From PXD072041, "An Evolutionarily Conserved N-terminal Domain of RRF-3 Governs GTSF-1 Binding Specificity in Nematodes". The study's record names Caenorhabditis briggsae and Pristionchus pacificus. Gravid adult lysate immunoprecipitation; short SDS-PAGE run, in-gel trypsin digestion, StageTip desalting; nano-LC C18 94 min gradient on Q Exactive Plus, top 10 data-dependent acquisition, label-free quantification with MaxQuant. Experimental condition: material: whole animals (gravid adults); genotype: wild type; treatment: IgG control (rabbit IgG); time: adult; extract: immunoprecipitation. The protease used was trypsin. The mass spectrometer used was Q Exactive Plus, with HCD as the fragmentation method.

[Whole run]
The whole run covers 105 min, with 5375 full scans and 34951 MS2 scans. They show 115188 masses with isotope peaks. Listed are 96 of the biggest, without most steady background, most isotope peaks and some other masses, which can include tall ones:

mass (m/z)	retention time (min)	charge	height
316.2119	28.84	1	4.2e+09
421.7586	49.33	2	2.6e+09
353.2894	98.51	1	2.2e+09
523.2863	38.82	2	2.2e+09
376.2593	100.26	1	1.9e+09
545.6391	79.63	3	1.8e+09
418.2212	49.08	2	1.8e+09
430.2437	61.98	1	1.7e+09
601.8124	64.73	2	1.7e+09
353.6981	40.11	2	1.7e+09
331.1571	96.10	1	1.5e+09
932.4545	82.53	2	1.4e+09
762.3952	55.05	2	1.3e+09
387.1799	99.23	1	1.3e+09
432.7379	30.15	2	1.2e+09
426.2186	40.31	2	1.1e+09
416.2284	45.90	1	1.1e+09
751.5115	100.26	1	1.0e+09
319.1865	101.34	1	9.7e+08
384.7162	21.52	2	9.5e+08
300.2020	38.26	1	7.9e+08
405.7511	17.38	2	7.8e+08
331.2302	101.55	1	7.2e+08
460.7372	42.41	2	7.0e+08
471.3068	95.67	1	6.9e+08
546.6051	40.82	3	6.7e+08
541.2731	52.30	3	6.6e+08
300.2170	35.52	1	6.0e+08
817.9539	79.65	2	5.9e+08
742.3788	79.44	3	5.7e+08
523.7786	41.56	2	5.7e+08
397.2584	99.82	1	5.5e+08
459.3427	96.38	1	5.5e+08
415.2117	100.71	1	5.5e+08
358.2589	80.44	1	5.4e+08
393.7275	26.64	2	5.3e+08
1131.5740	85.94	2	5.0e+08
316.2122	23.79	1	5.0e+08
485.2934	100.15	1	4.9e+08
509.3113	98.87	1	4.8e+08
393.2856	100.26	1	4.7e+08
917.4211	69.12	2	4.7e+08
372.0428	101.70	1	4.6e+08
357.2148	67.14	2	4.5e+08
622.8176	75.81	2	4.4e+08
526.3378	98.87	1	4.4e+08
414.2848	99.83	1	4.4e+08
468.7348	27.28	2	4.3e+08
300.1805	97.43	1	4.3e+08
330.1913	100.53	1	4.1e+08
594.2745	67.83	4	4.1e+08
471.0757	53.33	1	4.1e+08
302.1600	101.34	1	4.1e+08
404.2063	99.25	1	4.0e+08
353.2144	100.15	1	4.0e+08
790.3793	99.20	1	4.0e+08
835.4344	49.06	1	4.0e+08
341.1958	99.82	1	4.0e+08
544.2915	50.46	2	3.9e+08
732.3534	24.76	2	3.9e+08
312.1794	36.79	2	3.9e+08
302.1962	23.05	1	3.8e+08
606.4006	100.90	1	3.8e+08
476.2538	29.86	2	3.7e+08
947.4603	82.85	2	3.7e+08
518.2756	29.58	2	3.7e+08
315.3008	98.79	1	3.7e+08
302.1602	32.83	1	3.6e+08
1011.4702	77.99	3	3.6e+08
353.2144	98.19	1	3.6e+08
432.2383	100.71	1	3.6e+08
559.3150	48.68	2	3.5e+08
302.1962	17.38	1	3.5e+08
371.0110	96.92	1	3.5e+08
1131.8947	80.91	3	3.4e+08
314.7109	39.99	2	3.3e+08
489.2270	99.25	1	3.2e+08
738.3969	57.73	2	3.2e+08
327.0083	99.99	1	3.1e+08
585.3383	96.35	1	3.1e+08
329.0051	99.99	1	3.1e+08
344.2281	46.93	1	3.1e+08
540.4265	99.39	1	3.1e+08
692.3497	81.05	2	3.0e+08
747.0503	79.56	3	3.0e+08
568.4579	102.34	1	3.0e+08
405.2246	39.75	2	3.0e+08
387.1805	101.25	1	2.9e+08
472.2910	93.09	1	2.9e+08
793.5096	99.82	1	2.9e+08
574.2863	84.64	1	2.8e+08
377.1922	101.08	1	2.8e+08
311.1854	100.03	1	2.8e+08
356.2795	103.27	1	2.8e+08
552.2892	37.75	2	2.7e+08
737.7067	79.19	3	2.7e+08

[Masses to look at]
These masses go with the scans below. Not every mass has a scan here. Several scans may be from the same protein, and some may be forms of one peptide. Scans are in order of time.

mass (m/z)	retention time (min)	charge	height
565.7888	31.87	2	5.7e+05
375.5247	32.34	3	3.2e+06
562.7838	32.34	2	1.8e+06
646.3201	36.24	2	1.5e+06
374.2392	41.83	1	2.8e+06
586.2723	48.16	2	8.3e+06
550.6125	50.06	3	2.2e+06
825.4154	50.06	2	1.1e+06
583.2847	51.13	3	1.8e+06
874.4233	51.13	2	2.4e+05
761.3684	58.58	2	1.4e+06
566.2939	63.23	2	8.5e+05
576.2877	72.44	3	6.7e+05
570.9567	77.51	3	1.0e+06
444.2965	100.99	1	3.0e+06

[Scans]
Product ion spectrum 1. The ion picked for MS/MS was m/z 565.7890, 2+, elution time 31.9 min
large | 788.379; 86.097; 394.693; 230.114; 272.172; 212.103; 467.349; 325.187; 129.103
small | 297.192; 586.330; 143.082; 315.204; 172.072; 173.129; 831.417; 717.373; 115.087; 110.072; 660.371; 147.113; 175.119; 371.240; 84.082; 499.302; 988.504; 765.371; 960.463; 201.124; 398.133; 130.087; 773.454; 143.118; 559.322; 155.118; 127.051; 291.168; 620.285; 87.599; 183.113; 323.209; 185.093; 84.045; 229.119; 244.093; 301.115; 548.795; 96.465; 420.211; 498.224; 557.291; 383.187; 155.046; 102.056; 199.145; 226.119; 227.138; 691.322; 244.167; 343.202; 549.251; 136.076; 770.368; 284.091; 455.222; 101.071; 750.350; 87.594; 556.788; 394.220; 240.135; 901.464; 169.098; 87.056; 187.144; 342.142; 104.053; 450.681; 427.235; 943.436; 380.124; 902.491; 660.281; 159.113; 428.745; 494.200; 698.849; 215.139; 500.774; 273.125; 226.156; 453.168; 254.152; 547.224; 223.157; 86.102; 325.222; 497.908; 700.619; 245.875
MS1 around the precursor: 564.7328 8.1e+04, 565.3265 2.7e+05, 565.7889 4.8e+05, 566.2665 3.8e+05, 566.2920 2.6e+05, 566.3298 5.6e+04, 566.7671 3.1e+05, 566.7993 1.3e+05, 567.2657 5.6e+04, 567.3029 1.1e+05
Ions assigned: y8 788.38, imm L/I 86.10, y8^2 394.69, b3 230.11, b3-H2O 212.10, b4-H2O 325.19, y1-H2O 129.10, b2 143.08, a4 315.20, SI-CO internal 173.13, a2 115.09, y1 147.11, imm K-NH3 84.08, y10 988.50, SI internal 201.12, y1-NH3 130.09, y3 291.17, y6 620.29, SI-H2O internal 183.11, imm E-H2O 84.05, y4 420.21, prec-H2O^2 isotope 557.29, imm E 102.06, y7 691.32, b4 343.20, y5 549.25, y8-H2O 770.37, prec-H2O^2 556.79, PAA internal 240.14, y9 901.46, PA internal 169.10
Suggested sequence: AASIPAAEESGK - secure
Protein: Calcium-transporting ATPase (WBGene00203721, A0A2A6CBV6, Pristionchus pacificus)
Probable second peptide in the scan: GNENMSQVPR [z=2] - b2 172.07, y1 175.12, y2 272.17, b3 301.12, y3 371.24, y4 499.30, y5 586.33, y6 717.37, y7 831.42, y8 960.46

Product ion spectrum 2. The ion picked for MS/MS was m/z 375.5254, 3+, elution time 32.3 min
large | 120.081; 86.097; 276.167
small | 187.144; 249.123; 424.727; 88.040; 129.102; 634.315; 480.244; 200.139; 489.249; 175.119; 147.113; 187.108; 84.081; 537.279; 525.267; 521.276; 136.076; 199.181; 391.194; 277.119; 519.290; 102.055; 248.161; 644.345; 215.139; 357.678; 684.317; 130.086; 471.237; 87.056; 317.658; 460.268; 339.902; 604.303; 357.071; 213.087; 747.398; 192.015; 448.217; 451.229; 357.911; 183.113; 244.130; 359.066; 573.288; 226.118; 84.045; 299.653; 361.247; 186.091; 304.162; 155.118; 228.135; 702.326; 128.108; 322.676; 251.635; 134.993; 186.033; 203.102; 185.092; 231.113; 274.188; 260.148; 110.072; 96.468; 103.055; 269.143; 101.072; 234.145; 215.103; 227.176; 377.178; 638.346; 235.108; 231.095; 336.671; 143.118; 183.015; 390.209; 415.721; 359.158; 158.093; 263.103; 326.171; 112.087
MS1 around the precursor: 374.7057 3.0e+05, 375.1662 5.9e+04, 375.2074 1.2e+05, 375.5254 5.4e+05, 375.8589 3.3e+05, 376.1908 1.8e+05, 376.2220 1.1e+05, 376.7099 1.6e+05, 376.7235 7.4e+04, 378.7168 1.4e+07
Ions assigned: imm F 120.08, imm L/I 86.10, y2 276.17, TL-CO internal 187.14, a2 249.12, y7^2 424.73, imm D 88.04, y5 634.32, y8-H2O^2 480.24, y8^2 489.25, y1 175.12, imm K-NH3 84.08, y3 391.19, b2 277.12, y4 519.29, imm E 102.06, TL internal 215.14, y5^2 317.66, y6 747.40, DK internal 244.13, imm E-H2O 84.05, y4-NH3^2 251.64, y4^2 260.15, y7-H2O^2 415.72, DKD internal 359.16, y1-NH3 158.09, imm R-NH3 112.09
Suggested sequence: FETLDKDTR - secure
Protein: Calcium-transporting ATPase (WBGene00203721, A0A2A6CBV6, Pristionchus pacificus)

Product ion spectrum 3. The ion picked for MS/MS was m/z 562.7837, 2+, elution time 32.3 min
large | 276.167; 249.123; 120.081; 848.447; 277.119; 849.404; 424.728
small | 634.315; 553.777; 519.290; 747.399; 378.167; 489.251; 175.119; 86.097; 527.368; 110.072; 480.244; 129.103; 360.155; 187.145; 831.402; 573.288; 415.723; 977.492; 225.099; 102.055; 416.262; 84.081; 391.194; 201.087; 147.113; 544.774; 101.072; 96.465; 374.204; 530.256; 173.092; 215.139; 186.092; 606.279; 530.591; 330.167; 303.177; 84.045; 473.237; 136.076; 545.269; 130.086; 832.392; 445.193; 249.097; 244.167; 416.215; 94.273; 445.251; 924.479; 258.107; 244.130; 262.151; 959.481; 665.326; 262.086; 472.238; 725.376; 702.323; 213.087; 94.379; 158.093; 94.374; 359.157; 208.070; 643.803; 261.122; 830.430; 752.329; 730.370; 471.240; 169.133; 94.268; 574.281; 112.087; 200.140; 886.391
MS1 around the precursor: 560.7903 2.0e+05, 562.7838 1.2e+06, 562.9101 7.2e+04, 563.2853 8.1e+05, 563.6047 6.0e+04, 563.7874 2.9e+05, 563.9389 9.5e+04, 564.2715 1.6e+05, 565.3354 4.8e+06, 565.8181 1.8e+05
Same neutral mass as scan 2, at another charge and at about the same time. Shared peaks include scan 2's y1, y2, y3, y4, y5, y6, y7^2 and y8^2.
Ions assigned: y2 276.17, a2 249.12, imm F 120.08, y7 848.45, b2 277.12, b7 849.40, y7^2 424.73, y5 634.32, prec-H2O^2 553.78, y4 519.29, y6 747.40, b3 378.17, y8^2 489.25, y1 175.12, imm L/I 86.10, y8-H2O^2 480.24, b3-H2O 360.16, TL-CO internal 187.15, y7-H2O^2 415.72, y8 977.49, imm E 102.06, imm K-NH3 84.08, y3 391.19, y6^2 374.20, TL internal 215.14, b5 606.28, TLD internal 330.17, imm E-H2O 84.05, b4-H2O 473.24, y7-NH3^2 416.22, DK internal 244.13, y8-H2O 959.48, LDKD internal 472.24, y1-NH3 158.09, DKD internal 359.16, y7-H2O 830.43, y6-NH3 730.37, imm R-NH3 112.09
Suggested sequence: FETLDKDTR - secure
Protein: Calcium-transporting ATPase (WBGene00203721, A0A2A6CBV6, Pristionchus pacificus)

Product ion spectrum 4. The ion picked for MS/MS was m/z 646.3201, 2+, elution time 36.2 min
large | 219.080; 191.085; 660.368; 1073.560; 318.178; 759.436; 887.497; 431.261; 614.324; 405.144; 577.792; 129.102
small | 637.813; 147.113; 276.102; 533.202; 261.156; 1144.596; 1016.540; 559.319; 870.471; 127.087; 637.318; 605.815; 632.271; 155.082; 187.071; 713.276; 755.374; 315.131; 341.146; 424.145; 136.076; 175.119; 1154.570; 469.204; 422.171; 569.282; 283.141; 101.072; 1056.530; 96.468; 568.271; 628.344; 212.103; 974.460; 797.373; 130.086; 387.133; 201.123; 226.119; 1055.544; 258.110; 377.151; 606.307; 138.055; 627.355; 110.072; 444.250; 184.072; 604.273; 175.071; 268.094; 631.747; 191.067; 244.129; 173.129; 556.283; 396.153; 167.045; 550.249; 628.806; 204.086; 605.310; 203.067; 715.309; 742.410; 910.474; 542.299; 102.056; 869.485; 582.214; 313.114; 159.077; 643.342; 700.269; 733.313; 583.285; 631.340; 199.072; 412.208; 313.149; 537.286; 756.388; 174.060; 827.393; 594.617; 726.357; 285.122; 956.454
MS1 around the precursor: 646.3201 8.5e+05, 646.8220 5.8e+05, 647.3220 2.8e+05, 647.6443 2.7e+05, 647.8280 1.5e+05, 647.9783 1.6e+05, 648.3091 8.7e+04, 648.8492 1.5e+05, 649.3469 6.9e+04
Ions assigned: b2 219.08, a2 191.09, y6 660.37, y10 1073.56, y3 318.18, y7 759.44, y8 887.50, y4 431.26, prec-CH4SO^2 614.32, b4 405.14, y1-H2O 129.10, prec-NH3^2 637.81, y1 147.11, b3 276.10, b5 533.20, y2 261.16, y11 1144.60, y9 1016.54, y5 559.32, y8-NH3 870.47, prec-H2O^2 637.32, b6 632.27, b2-CH4SO 155.08, GE internal 187.07, GEQ internal 315.13, b4-CH4SO 341.15, b5-CH4SO 469.20, imm Q 101.07, y10-NH3 1056.53, b6-CH4SO 568.27, b3-CH4SO 212.10, b9 974.46, y1-NH3 130.09, b4-H2O 387.13, VT internal 201.12, y10-H2O 1055.54, EQ internal 258.11, a4 377.15, y8^2 444.25, a6 604.27, y2-NH3 244.13, VT-CO internal 173.13, b7-H2O 715.31, y7-NH3 742.41, imm E 102.06, y8-H2O 869.49, GE-CO internal 159.08, y6-NH3 643.34, b7 733.31, y10^2 537.29, b9-H2O 956.45
Suggested sequence: M(+15.99)AGEQVTQLGNK - secure
Protein: Calcium-transporting ATPase (WBGene00203721, A0A2A6CBV6, Pristionchus pacificus)

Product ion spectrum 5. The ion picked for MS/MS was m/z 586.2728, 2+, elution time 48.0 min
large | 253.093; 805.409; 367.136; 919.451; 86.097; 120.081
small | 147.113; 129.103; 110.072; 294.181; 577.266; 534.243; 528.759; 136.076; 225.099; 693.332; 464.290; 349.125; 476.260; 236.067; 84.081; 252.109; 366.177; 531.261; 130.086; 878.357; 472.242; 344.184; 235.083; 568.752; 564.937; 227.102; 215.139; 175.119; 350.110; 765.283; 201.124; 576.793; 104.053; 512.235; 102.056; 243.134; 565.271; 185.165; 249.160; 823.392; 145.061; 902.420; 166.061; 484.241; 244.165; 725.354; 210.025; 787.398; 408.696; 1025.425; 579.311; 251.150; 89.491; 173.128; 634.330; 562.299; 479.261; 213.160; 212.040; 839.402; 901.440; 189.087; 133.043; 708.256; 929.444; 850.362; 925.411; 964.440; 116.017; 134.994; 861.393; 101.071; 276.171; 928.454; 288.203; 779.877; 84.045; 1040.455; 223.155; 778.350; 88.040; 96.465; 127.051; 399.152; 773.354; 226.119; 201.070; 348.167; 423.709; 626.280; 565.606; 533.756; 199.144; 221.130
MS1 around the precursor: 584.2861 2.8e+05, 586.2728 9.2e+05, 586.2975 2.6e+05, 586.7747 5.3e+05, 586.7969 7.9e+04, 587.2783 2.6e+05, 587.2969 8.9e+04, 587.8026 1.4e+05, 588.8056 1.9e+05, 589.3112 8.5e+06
Ions assigned: b2 253.09, y7 805.41, b3 367.14, y8 919.45, imm L/I 86.10, imm F 120.08, y1 147.11, y1-H2O 129.10, imm H 110.07, y2 294.18, prec-H2O^2 577.27, y9^2 528.76, a2 225.10, y4 464.29, b3-H2O 349.13, imm K-NH3 84.08, HN internal 252.11, y1-NH3 130.09, b8 878.36, b2-H2O 235.08, PE internal 227.10, b3-NH3 350.11, b7 765.28, PEDGI internal 512.24, imm E 102.06, y8-NH3 902.42, y7-H2O 787.40, b9 1025.43, y5 579.31, y8-H2O 901.44, b6 708.26, y2-H2O 276.17, imm E-H2O 84.05, a1 88.04, PEDG internal 399.15
Suggested sequence: DHNPEDGIFK - secure
Protein: Calcium-transporting ATPase (WBGene00203721, A0A2A6CBV6, Pristionchus pacificus)

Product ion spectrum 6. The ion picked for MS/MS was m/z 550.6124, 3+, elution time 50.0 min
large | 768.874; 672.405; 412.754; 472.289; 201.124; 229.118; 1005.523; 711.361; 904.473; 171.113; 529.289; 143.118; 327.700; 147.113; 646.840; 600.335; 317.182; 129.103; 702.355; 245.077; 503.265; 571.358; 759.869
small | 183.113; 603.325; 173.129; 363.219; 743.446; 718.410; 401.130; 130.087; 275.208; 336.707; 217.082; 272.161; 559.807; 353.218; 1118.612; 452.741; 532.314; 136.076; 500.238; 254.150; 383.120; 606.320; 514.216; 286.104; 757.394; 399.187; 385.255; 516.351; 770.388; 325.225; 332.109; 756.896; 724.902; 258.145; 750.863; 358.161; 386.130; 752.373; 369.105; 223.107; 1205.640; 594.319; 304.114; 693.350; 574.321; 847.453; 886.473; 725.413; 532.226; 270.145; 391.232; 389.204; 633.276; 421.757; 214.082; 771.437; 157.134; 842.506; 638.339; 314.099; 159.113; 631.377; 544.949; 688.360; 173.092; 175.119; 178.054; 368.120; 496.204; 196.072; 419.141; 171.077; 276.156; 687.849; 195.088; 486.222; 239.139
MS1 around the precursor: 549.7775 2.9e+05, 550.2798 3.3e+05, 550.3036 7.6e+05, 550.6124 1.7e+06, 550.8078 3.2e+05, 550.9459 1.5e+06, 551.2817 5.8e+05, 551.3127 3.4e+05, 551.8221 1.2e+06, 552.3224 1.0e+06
Ions assigned: y14^2 768.87, a2 201.12, b2 229.12, y9 1005.52, y13^2 711.36, y8 904.47, y1 147.11, y12^2 646.84, y1-H2O 129.10, y13-H2O^2 702.36, DE internal 245.08, y9^2 503.27, y14-H2O^2 759.87, y11^2 603.33, y6 718.41, y1-NH3 130.09, y2 275.21, ES internal 217.08, LTG internal 272.16, y10^2 559.81, y10 1118.61, y8^2 452.74, LTG-H2O internal 254.15, b5-H2O 514.22, ESS-H2O internal 286.10, y4 516.35, DES internal 332.11, b3 358.16, y11 1205.64, y11-H2O^2 594.32, ESS internal 304.11, y7 847.45, y8-H2O 886.47, b5 532.23, SSLT internal 389.20, DES-H2O internal 314.10, y5 631.38, DESS internal 419.14
Suggested sequence: IDESSLTGESDQIKK - secure
Protein: Calcium-transporting ATPase (WBGene00203721, A0A2A6CBV6, Pristionchus pacificus)

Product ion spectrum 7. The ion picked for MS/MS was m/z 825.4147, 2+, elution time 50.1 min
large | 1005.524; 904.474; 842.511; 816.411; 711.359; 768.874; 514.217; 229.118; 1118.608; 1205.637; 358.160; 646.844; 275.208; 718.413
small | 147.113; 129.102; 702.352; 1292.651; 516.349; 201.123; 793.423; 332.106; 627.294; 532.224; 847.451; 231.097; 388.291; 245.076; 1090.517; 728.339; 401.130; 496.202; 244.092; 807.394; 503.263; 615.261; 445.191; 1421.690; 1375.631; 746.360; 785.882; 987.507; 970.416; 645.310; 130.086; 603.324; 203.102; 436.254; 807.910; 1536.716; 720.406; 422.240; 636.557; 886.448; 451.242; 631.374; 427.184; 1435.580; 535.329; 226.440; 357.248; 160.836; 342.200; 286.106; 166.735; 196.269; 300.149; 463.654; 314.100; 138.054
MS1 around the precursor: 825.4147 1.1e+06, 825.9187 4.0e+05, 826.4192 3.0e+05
The same neutral mass as scan 6, in a different charge state and at about the same time. The peaks in common include that scan's y9, y9^2, y10, y11, y11^2, y12^2, y13^2 and y14^2.
Ions assigned: y9 1005.52, y8 904.47, prec-H2O^2 816.41, y13^2 711.36, y14^2 768.87, b5-H2O 514.22, b2 229.12, y10 1118.61, y11 1205.64, b3 358.16, y12^2 646.84, y2 275.21, y6 718.41, y1 147.11, y1-H2O 129.10, y13-H2O^2 702.35, y12 1292.65, y4 516.35, a2 201.12, DES internal 332.11, b6-H2O 627.29, b5 532.22, y7 847.45, y3 388.29, DE internal 245.08, b7-H2O 728.34, DQ internal 244.09, y9^2 503.26, b4 445.19, y13 1421.69, b13 1375.63, b7 746.36, y9-H2O 987.51, b6 645.31, y1-NH3 130.09, y11^2 603.32, y14 1536.72, y8-H2O 886.45, y5 631.37, b4-H2O 427.18, DES-H2O internal 314.10
Suggested sequence: IDESSLTGESDQIKK - secure
Protein: Calcium-transporting ATPase (WBGene00203721, A0A2A6CBV6, Pristionchus pacificus)

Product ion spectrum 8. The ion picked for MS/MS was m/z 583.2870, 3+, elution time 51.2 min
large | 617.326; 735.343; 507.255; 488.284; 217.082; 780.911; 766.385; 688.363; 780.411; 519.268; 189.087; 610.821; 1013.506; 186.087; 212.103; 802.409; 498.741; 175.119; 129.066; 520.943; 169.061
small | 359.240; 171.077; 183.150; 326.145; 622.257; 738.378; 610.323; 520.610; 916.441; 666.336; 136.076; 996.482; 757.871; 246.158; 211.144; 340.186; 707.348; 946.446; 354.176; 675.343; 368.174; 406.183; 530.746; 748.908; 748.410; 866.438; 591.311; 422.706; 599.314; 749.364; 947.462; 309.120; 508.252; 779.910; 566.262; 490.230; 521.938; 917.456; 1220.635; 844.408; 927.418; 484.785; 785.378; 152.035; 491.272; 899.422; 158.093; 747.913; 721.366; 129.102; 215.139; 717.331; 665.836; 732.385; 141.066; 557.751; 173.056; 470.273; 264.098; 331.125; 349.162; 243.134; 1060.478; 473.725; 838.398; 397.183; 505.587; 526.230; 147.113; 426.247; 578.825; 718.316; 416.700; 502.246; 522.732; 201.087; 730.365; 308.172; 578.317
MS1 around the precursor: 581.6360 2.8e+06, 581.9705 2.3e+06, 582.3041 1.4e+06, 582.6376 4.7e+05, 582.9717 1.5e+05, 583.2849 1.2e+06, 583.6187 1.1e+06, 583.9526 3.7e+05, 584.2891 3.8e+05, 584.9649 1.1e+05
Ions assigned: y5 617.33, b7 735.34, y9^2 507.26, y4 488.28, b2 217.08, y14^2 766.39, y6 688.36, PNHGI internal 519.27, a2 189.09, y9 1013.51, NA internal 186.09, PN internal 212.10, y7 802.41, y9-NH3^2 498.74, y1 175.12, y3 359.24, IP-CO internal 183.15, PNN internal 326.15, b6 622.26, y8 916.44, y9-NH3 996.48, y14-NH3^2 757.87, y2 246.16, IP internal 211.14, a7 707.35, b9 946.45, b7^2 368.17, PNHG internal 406.18, b10^2 530.75, y5-H2O 599.31, b11^2 566.26, y7-NH3 785.38, y8-NH3 899.42, y1-NH3 158.09, EL-CO internal 215.14, b7-H2O 717.33, b11-NH3^2 557.75, y4-H2O 470.27, PNH internal 349.16, EL internal 243.13, b10 1060.48, b9^2 473.73, PNNA internal 397.18, PNNAE internal 526.23, b7-NH3 718.32, b8^2 416.70, AE internal 201.09, HGI internal 308.17
Suggested sequence: TDPNHGIPNNAEELAR - secure
Protein: Calcium-transporting ATPase (WBGene00203721, A0A2A6CBV6, Pristionchus pacificus)

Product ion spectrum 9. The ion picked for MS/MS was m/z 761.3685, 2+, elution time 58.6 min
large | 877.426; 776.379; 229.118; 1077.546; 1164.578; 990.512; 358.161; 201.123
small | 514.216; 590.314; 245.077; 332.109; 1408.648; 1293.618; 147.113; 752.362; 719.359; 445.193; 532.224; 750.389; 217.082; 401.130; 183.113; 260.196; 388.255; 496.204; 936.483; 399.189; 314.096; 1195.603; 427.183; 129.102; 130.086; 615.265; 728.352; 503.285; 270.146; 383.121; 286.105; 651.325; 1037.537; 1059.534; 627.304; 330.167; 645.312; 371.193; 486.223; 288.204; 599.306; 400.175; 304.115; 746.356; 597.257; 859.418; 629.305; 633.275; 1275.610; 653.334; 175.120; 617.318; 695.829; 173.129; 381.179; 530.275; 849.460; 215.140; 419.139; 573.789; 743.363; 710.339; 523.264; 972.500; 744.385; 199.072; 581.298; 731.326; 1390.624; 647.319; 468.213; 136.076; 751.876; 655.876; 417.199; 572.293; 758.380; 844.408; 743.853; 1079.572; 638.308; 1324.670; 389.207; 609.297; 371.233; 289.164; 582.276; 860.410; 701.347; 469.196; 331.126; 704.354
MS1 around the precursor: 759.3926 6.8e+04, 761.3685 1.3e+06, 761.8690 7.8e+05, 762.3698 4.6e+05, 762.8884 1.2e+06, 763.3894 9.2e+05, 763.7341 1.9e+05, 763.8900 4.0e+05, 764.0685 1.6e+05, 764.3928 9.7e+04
Relative to scan 7, the neutral mass is about 128.09 Da lighter. The peaks in common include scan 7's b2, b3, b4, b5, b6, b7 and y1. Shifted by that mass: that scan's y3 to 260.20 (y2 here), y4 to 388.26 (y3 here), y5 to 503.29 (y4 here), y6 to 590.31 (y5 here), y7 to 719.36 (y6 here).
Ions assigned: y8 877.43, y7 776.38, b2 229.12, y10 1077.55, y11 1164.58, y9 990.51, b3 358.16, a2 201.12, b5-H2O 514.22, y5 590.31, DE internal 245.08, DES internal 332.11, y13 1408.65, y12 1293.62, y1 147.11, prec-H2O^2 752.36, y6 719.36, b4 445.19, b5 532.22, ES internal 217.08, y2 260.20, y3 388.26, DES-H2O internal 314.10, b4-H2O 427.18, y1-H2O 129.10, y1-NH3 130.09, b7-H2O 728.35, y4 503.29, ESS-H2O internal 286.11, y10-H2O 1059.53, b6-H2O 627.30, a3 330.17, b6 645.31, ESS internal 304.12, b7 746.36, y8-H2O 859.42, y12-H2O 1275.61, a6 617.32, y10-H2O^2 530.28, LT internal 215.14, DESS internal 419.14, y11-H2O^2 573.79, y9-H2O 972.50, ES-H2O internal 199.07, y13-H2O 1390.62, y12^2 647.32, a4 417.20, y12-H2O^2 638.31, y3-NH3 371.23, y8-NH3 860.41, y6-H2O 701.35, SDQ internal 331.13
Suggested sequence: IDESSLTGESDQIK - secure
Protein: Calcium-transporting ATPase (WBGene00203721, A0A2A6CBV6, Pristionchus pacificus)

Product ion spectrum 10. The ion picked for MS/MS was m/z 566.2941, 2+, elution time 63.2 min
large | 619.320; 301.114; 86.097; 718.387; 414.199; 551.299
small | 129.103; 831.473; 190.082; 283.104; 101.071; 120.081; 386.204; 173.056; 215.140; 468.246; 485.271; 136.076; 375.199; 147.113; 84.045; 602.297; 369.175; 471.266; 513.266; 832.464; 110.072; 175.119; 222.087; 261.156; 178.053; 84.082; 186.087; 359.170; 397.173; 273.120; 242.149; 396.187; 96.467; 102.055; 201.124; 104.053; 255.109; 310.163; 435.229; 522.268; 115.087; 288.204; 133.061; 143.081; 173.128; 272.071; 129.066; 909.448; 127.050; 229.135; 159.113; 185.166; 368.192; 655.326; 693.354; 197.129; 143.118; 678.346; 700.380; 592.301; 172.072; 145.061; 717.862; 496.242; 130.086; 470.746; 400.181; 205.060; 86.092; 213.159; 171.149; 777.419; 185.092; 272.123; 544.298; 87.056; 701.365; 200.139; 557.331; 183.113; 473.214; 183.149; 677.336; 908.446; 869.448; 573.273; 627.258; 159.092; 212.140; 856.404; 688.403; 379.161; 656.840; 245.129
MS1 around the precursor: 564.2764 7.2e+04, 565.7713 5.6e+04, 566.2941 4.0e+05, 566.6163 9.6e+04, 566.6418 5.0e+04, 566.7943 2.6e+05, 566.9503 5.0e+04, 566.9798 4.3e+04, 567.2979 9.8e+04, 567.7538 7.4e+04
Ions assigned: y5 619.32, b3 301.11, imm L/I 86.10, y6 718.39, b4 414.20, y1-H2O 129.10, y7 831.47, b3-H2O 283.10, imm Q 101.07, imm F 120.08, a4 386.20, b2 173.06, a5 485.27, y3 375.20, y1 147.11, imm Q-NH3 84.05, y5-NH3 602.30, b5 513.27, y2 261.16, imm K-NH3 84.08, GQ internal 186.09, PFN internal 359.17, b4-NH3 397.17, a3 273.12, QI internal 242.15, b4-H2O 396.19, y5^2 310.16, y4 522.27, IV-CO internal 185.17, VP internal 197.13, a2 145.06, b5-NH3 496.24, y1-NH3 130.09, IV internal 213.16, imm N 87.06, y6-NH3 701.37, PFNN internal 473.21, PF internal 245.13
Suggested sequence: N(+0.98)GQIVPFNNK - secure
Protein: Calcium-transporting ATPase (WBGene00203721, A0A2A6CBV6, Pristionchus pacificus)

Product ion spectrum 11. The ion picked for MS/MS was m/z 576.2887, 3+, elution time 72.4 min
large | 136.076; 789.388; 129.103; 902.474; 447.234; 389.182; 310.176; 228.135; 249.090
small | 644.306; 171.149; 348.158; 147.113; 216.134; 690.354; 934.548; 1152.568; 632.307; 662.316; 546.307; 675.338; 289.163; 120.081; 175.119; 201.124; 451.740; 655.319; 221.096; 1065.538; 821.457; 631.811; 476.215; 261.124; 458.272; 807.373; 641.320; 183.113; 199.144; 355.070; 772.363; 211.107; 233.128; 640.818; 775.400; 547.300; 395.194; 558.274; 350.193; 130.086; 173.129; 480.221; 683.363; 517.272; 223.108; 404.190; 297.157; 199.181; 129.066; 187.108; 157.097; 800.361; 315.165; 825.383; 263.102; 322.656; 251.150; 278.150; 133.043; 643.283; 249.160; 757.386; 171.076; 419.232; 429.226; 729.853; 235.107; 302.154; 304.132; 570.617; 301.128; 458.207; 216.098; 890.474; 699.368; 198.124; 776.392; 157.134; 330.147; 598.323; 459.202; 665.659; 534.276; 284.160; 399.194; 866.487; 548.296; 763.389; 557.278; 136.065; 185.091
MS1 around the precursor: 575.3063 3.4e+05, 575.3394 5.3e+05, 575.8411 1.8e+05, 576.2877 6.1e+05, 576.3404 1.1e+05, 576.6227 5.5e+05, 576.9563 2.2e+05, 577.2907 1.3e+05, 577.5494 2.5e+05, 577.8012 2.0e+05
Ions assigned: imm Y 136.08, y6 789.39, y1-H2O 129.10, y7 902.47, y2 310.18, VQ internal 228.14, b2 249.09, b6-H2O 644.31, VV-CO internal 171.15, b3 348.16, y1 147.11, y11^2 690.35, y9 1152.57, y10-NH3^2 632.31, b6 662.32, y4 546.31, y5 675.34, TV internal 201.12, y7^2 451.74, a2 221.10, y8 1065.54, y10-H2O^2 631.81, b7-H2O 807.37, y10^2 isotope 641.32, TV-H2O internal 183.11, VV internal 199.14, y6-NH3 772.36, y10^2 640.82, y6^2 395.19, y1-NH3 130.09, TV-CO internal 173.13, NEVH internal 480.22, VQS-H2O internal 297.16, VQS internal 315.17, b7 825.38, y3-H2O 429.23, prec-NH3^3 570.62, HY internal 301.13, QS internal 216.10, b3-H2O 330.15, b6-CH4SO 598.32, b3-CH4SO 284.16, b5-H2O 557.28, b2-CH4SO 185.09
Suggested sequence: M(+15.99)TVVQSYINEVHYK - secure
Protein: Calcium-transporting ATPase (WBGene00203721, A0A2A6CBV6, Pristionchus pacificus)

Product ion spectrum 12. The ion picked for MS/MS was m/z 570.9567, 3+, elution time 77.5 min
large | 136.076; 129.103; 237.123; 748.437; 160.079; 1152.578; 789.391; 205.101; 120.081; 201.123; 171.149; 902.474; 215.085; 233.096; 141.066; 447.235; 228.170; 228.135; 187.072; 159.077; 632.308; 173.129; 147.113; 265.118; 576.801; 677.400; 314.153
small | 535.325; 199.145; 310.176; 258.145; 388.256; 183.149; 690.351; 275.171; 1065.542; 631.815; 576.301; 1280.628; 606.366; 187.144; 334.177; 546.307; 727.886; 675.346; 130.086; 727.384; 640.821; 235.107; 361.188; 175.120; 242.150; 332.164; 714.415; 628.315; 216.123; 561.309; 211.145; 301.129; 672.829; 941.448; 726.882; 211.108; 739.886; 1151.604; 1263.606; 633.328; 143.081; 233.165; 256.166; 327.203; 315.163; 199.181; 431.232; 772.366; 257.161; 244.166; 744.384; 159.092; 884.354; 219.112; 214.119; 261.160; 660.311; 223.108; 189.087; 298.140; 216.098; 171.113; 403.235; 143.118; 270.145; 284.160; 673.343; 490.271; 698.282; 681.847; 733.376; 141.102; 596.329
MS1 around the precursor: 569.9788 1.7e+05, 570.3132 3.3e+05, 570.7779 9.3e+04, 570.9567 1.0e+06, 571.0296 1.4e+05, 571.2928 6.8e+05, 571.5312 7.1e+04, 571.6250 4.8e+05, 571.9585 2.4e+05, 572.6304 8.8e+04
Against scan 11, the neutral mass is about 16.00 Da lighter. The peaks in common include that scan's y4, y5, y6, y7, y8, y9, y10^2 and y11^2. Moved by the same mass: scan 11's b2 to 233.10, b3 to 332.16.
Ions assigned: imm Y 136.08, y1-H2O 129.10, y9 1152.58, y6 789.39, a2 205.10, y7 902.47, b2-H2O 215.09, b2 233.10, y3 447.24, y10-NH3^2 632.31, y1 147.11, b3-H2O 314.15, y2 310.18, y11^2 690.35, y8 1065.54, y10-H2O^2 631.82, y10 1280.63, y4 546.31, y5 675.35, y1-NH3 130.09, y10^2 640.82, b3 332.16, b6-H2O 628.32, y12^2 739.89, y10-NH3 1263.61, VVQ internal 327.20, b4 431.23, y6-NH3 772.37, a4 403.24
Suggested sequence: MTVVQSYINEVHYK - secure
Protein: Calcium-transporting ATPase (WBGene00203721, A0A2A6CBV6, Pristionchus pacificus)

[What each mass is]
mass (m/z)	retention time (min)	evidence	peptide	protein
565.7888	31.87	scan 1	AASIPAAEESGK	Calcium-transporting ATPase (A0A2A6CBV6)
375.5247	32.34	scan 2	FETLDKDTR	Calcium-transporting ATPase (A0A2A6CBV6)
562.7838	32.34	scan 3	FETLDKDTR	Calcium-transporting ATPase (A0A2A6CBV6)
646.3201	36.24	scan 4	M(+15.99)AGEQVTQLGNK	Calcium-transporting ATPase (A0A2A6CBV6)
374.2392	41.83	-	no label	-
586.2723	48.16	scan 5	DHNPEDGIFK	Calcium-transporting ATPase (A0A2A6CBV6)
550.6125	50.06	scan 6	IDESSLTGESDQIKK	Calcium-transporting ATPase (A0A2A6CBV6)
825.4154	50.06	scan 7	IDESSLTGESDQIKK	Calcium-transporting ATPase (A0A2A6CBV6)
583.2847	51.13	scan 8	TDPNHGIPNNAEELAR	Calcium-transporting ATPase (A0A2A6CBV6)
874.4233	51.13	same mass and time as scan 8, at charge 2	TDPNHGIPNNAEELAR	Calcium-transporting ATPase (A0A2A6CBV6)
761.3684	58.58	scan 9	IDESSLTGESDQIK	Calcium-transporting ATPase (A0A2A6CBV6)
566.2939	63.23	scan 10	N(+0.98)GQIVPFNNK	Calcium-transporting ATPase (A0A2A6CBV6)
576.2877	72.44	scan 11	M(+15.99)TVVQSYINEVHYK	Calcium-transporting ATPase (A0A2A6CBV6)
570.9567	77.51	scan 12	MTVVQSYINEVHYK	Calcium-transporting ATPase (A0A2A6CBV6)
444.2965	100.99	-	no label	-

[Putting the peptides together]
- Scans 1, 2, 3, 4, 5, 6, 7, 8, 9, 10, 11 and 12: 9 peptides of Calcium-transporting ATPase (WBGene00203721, A0A2A6CBV6, Pristionchus pacificus). These scans cover residues 56-71, 246-260, 359-370, 495-508, 513-521, 543-554, 575-584 and 627-636 of its 1294 residues.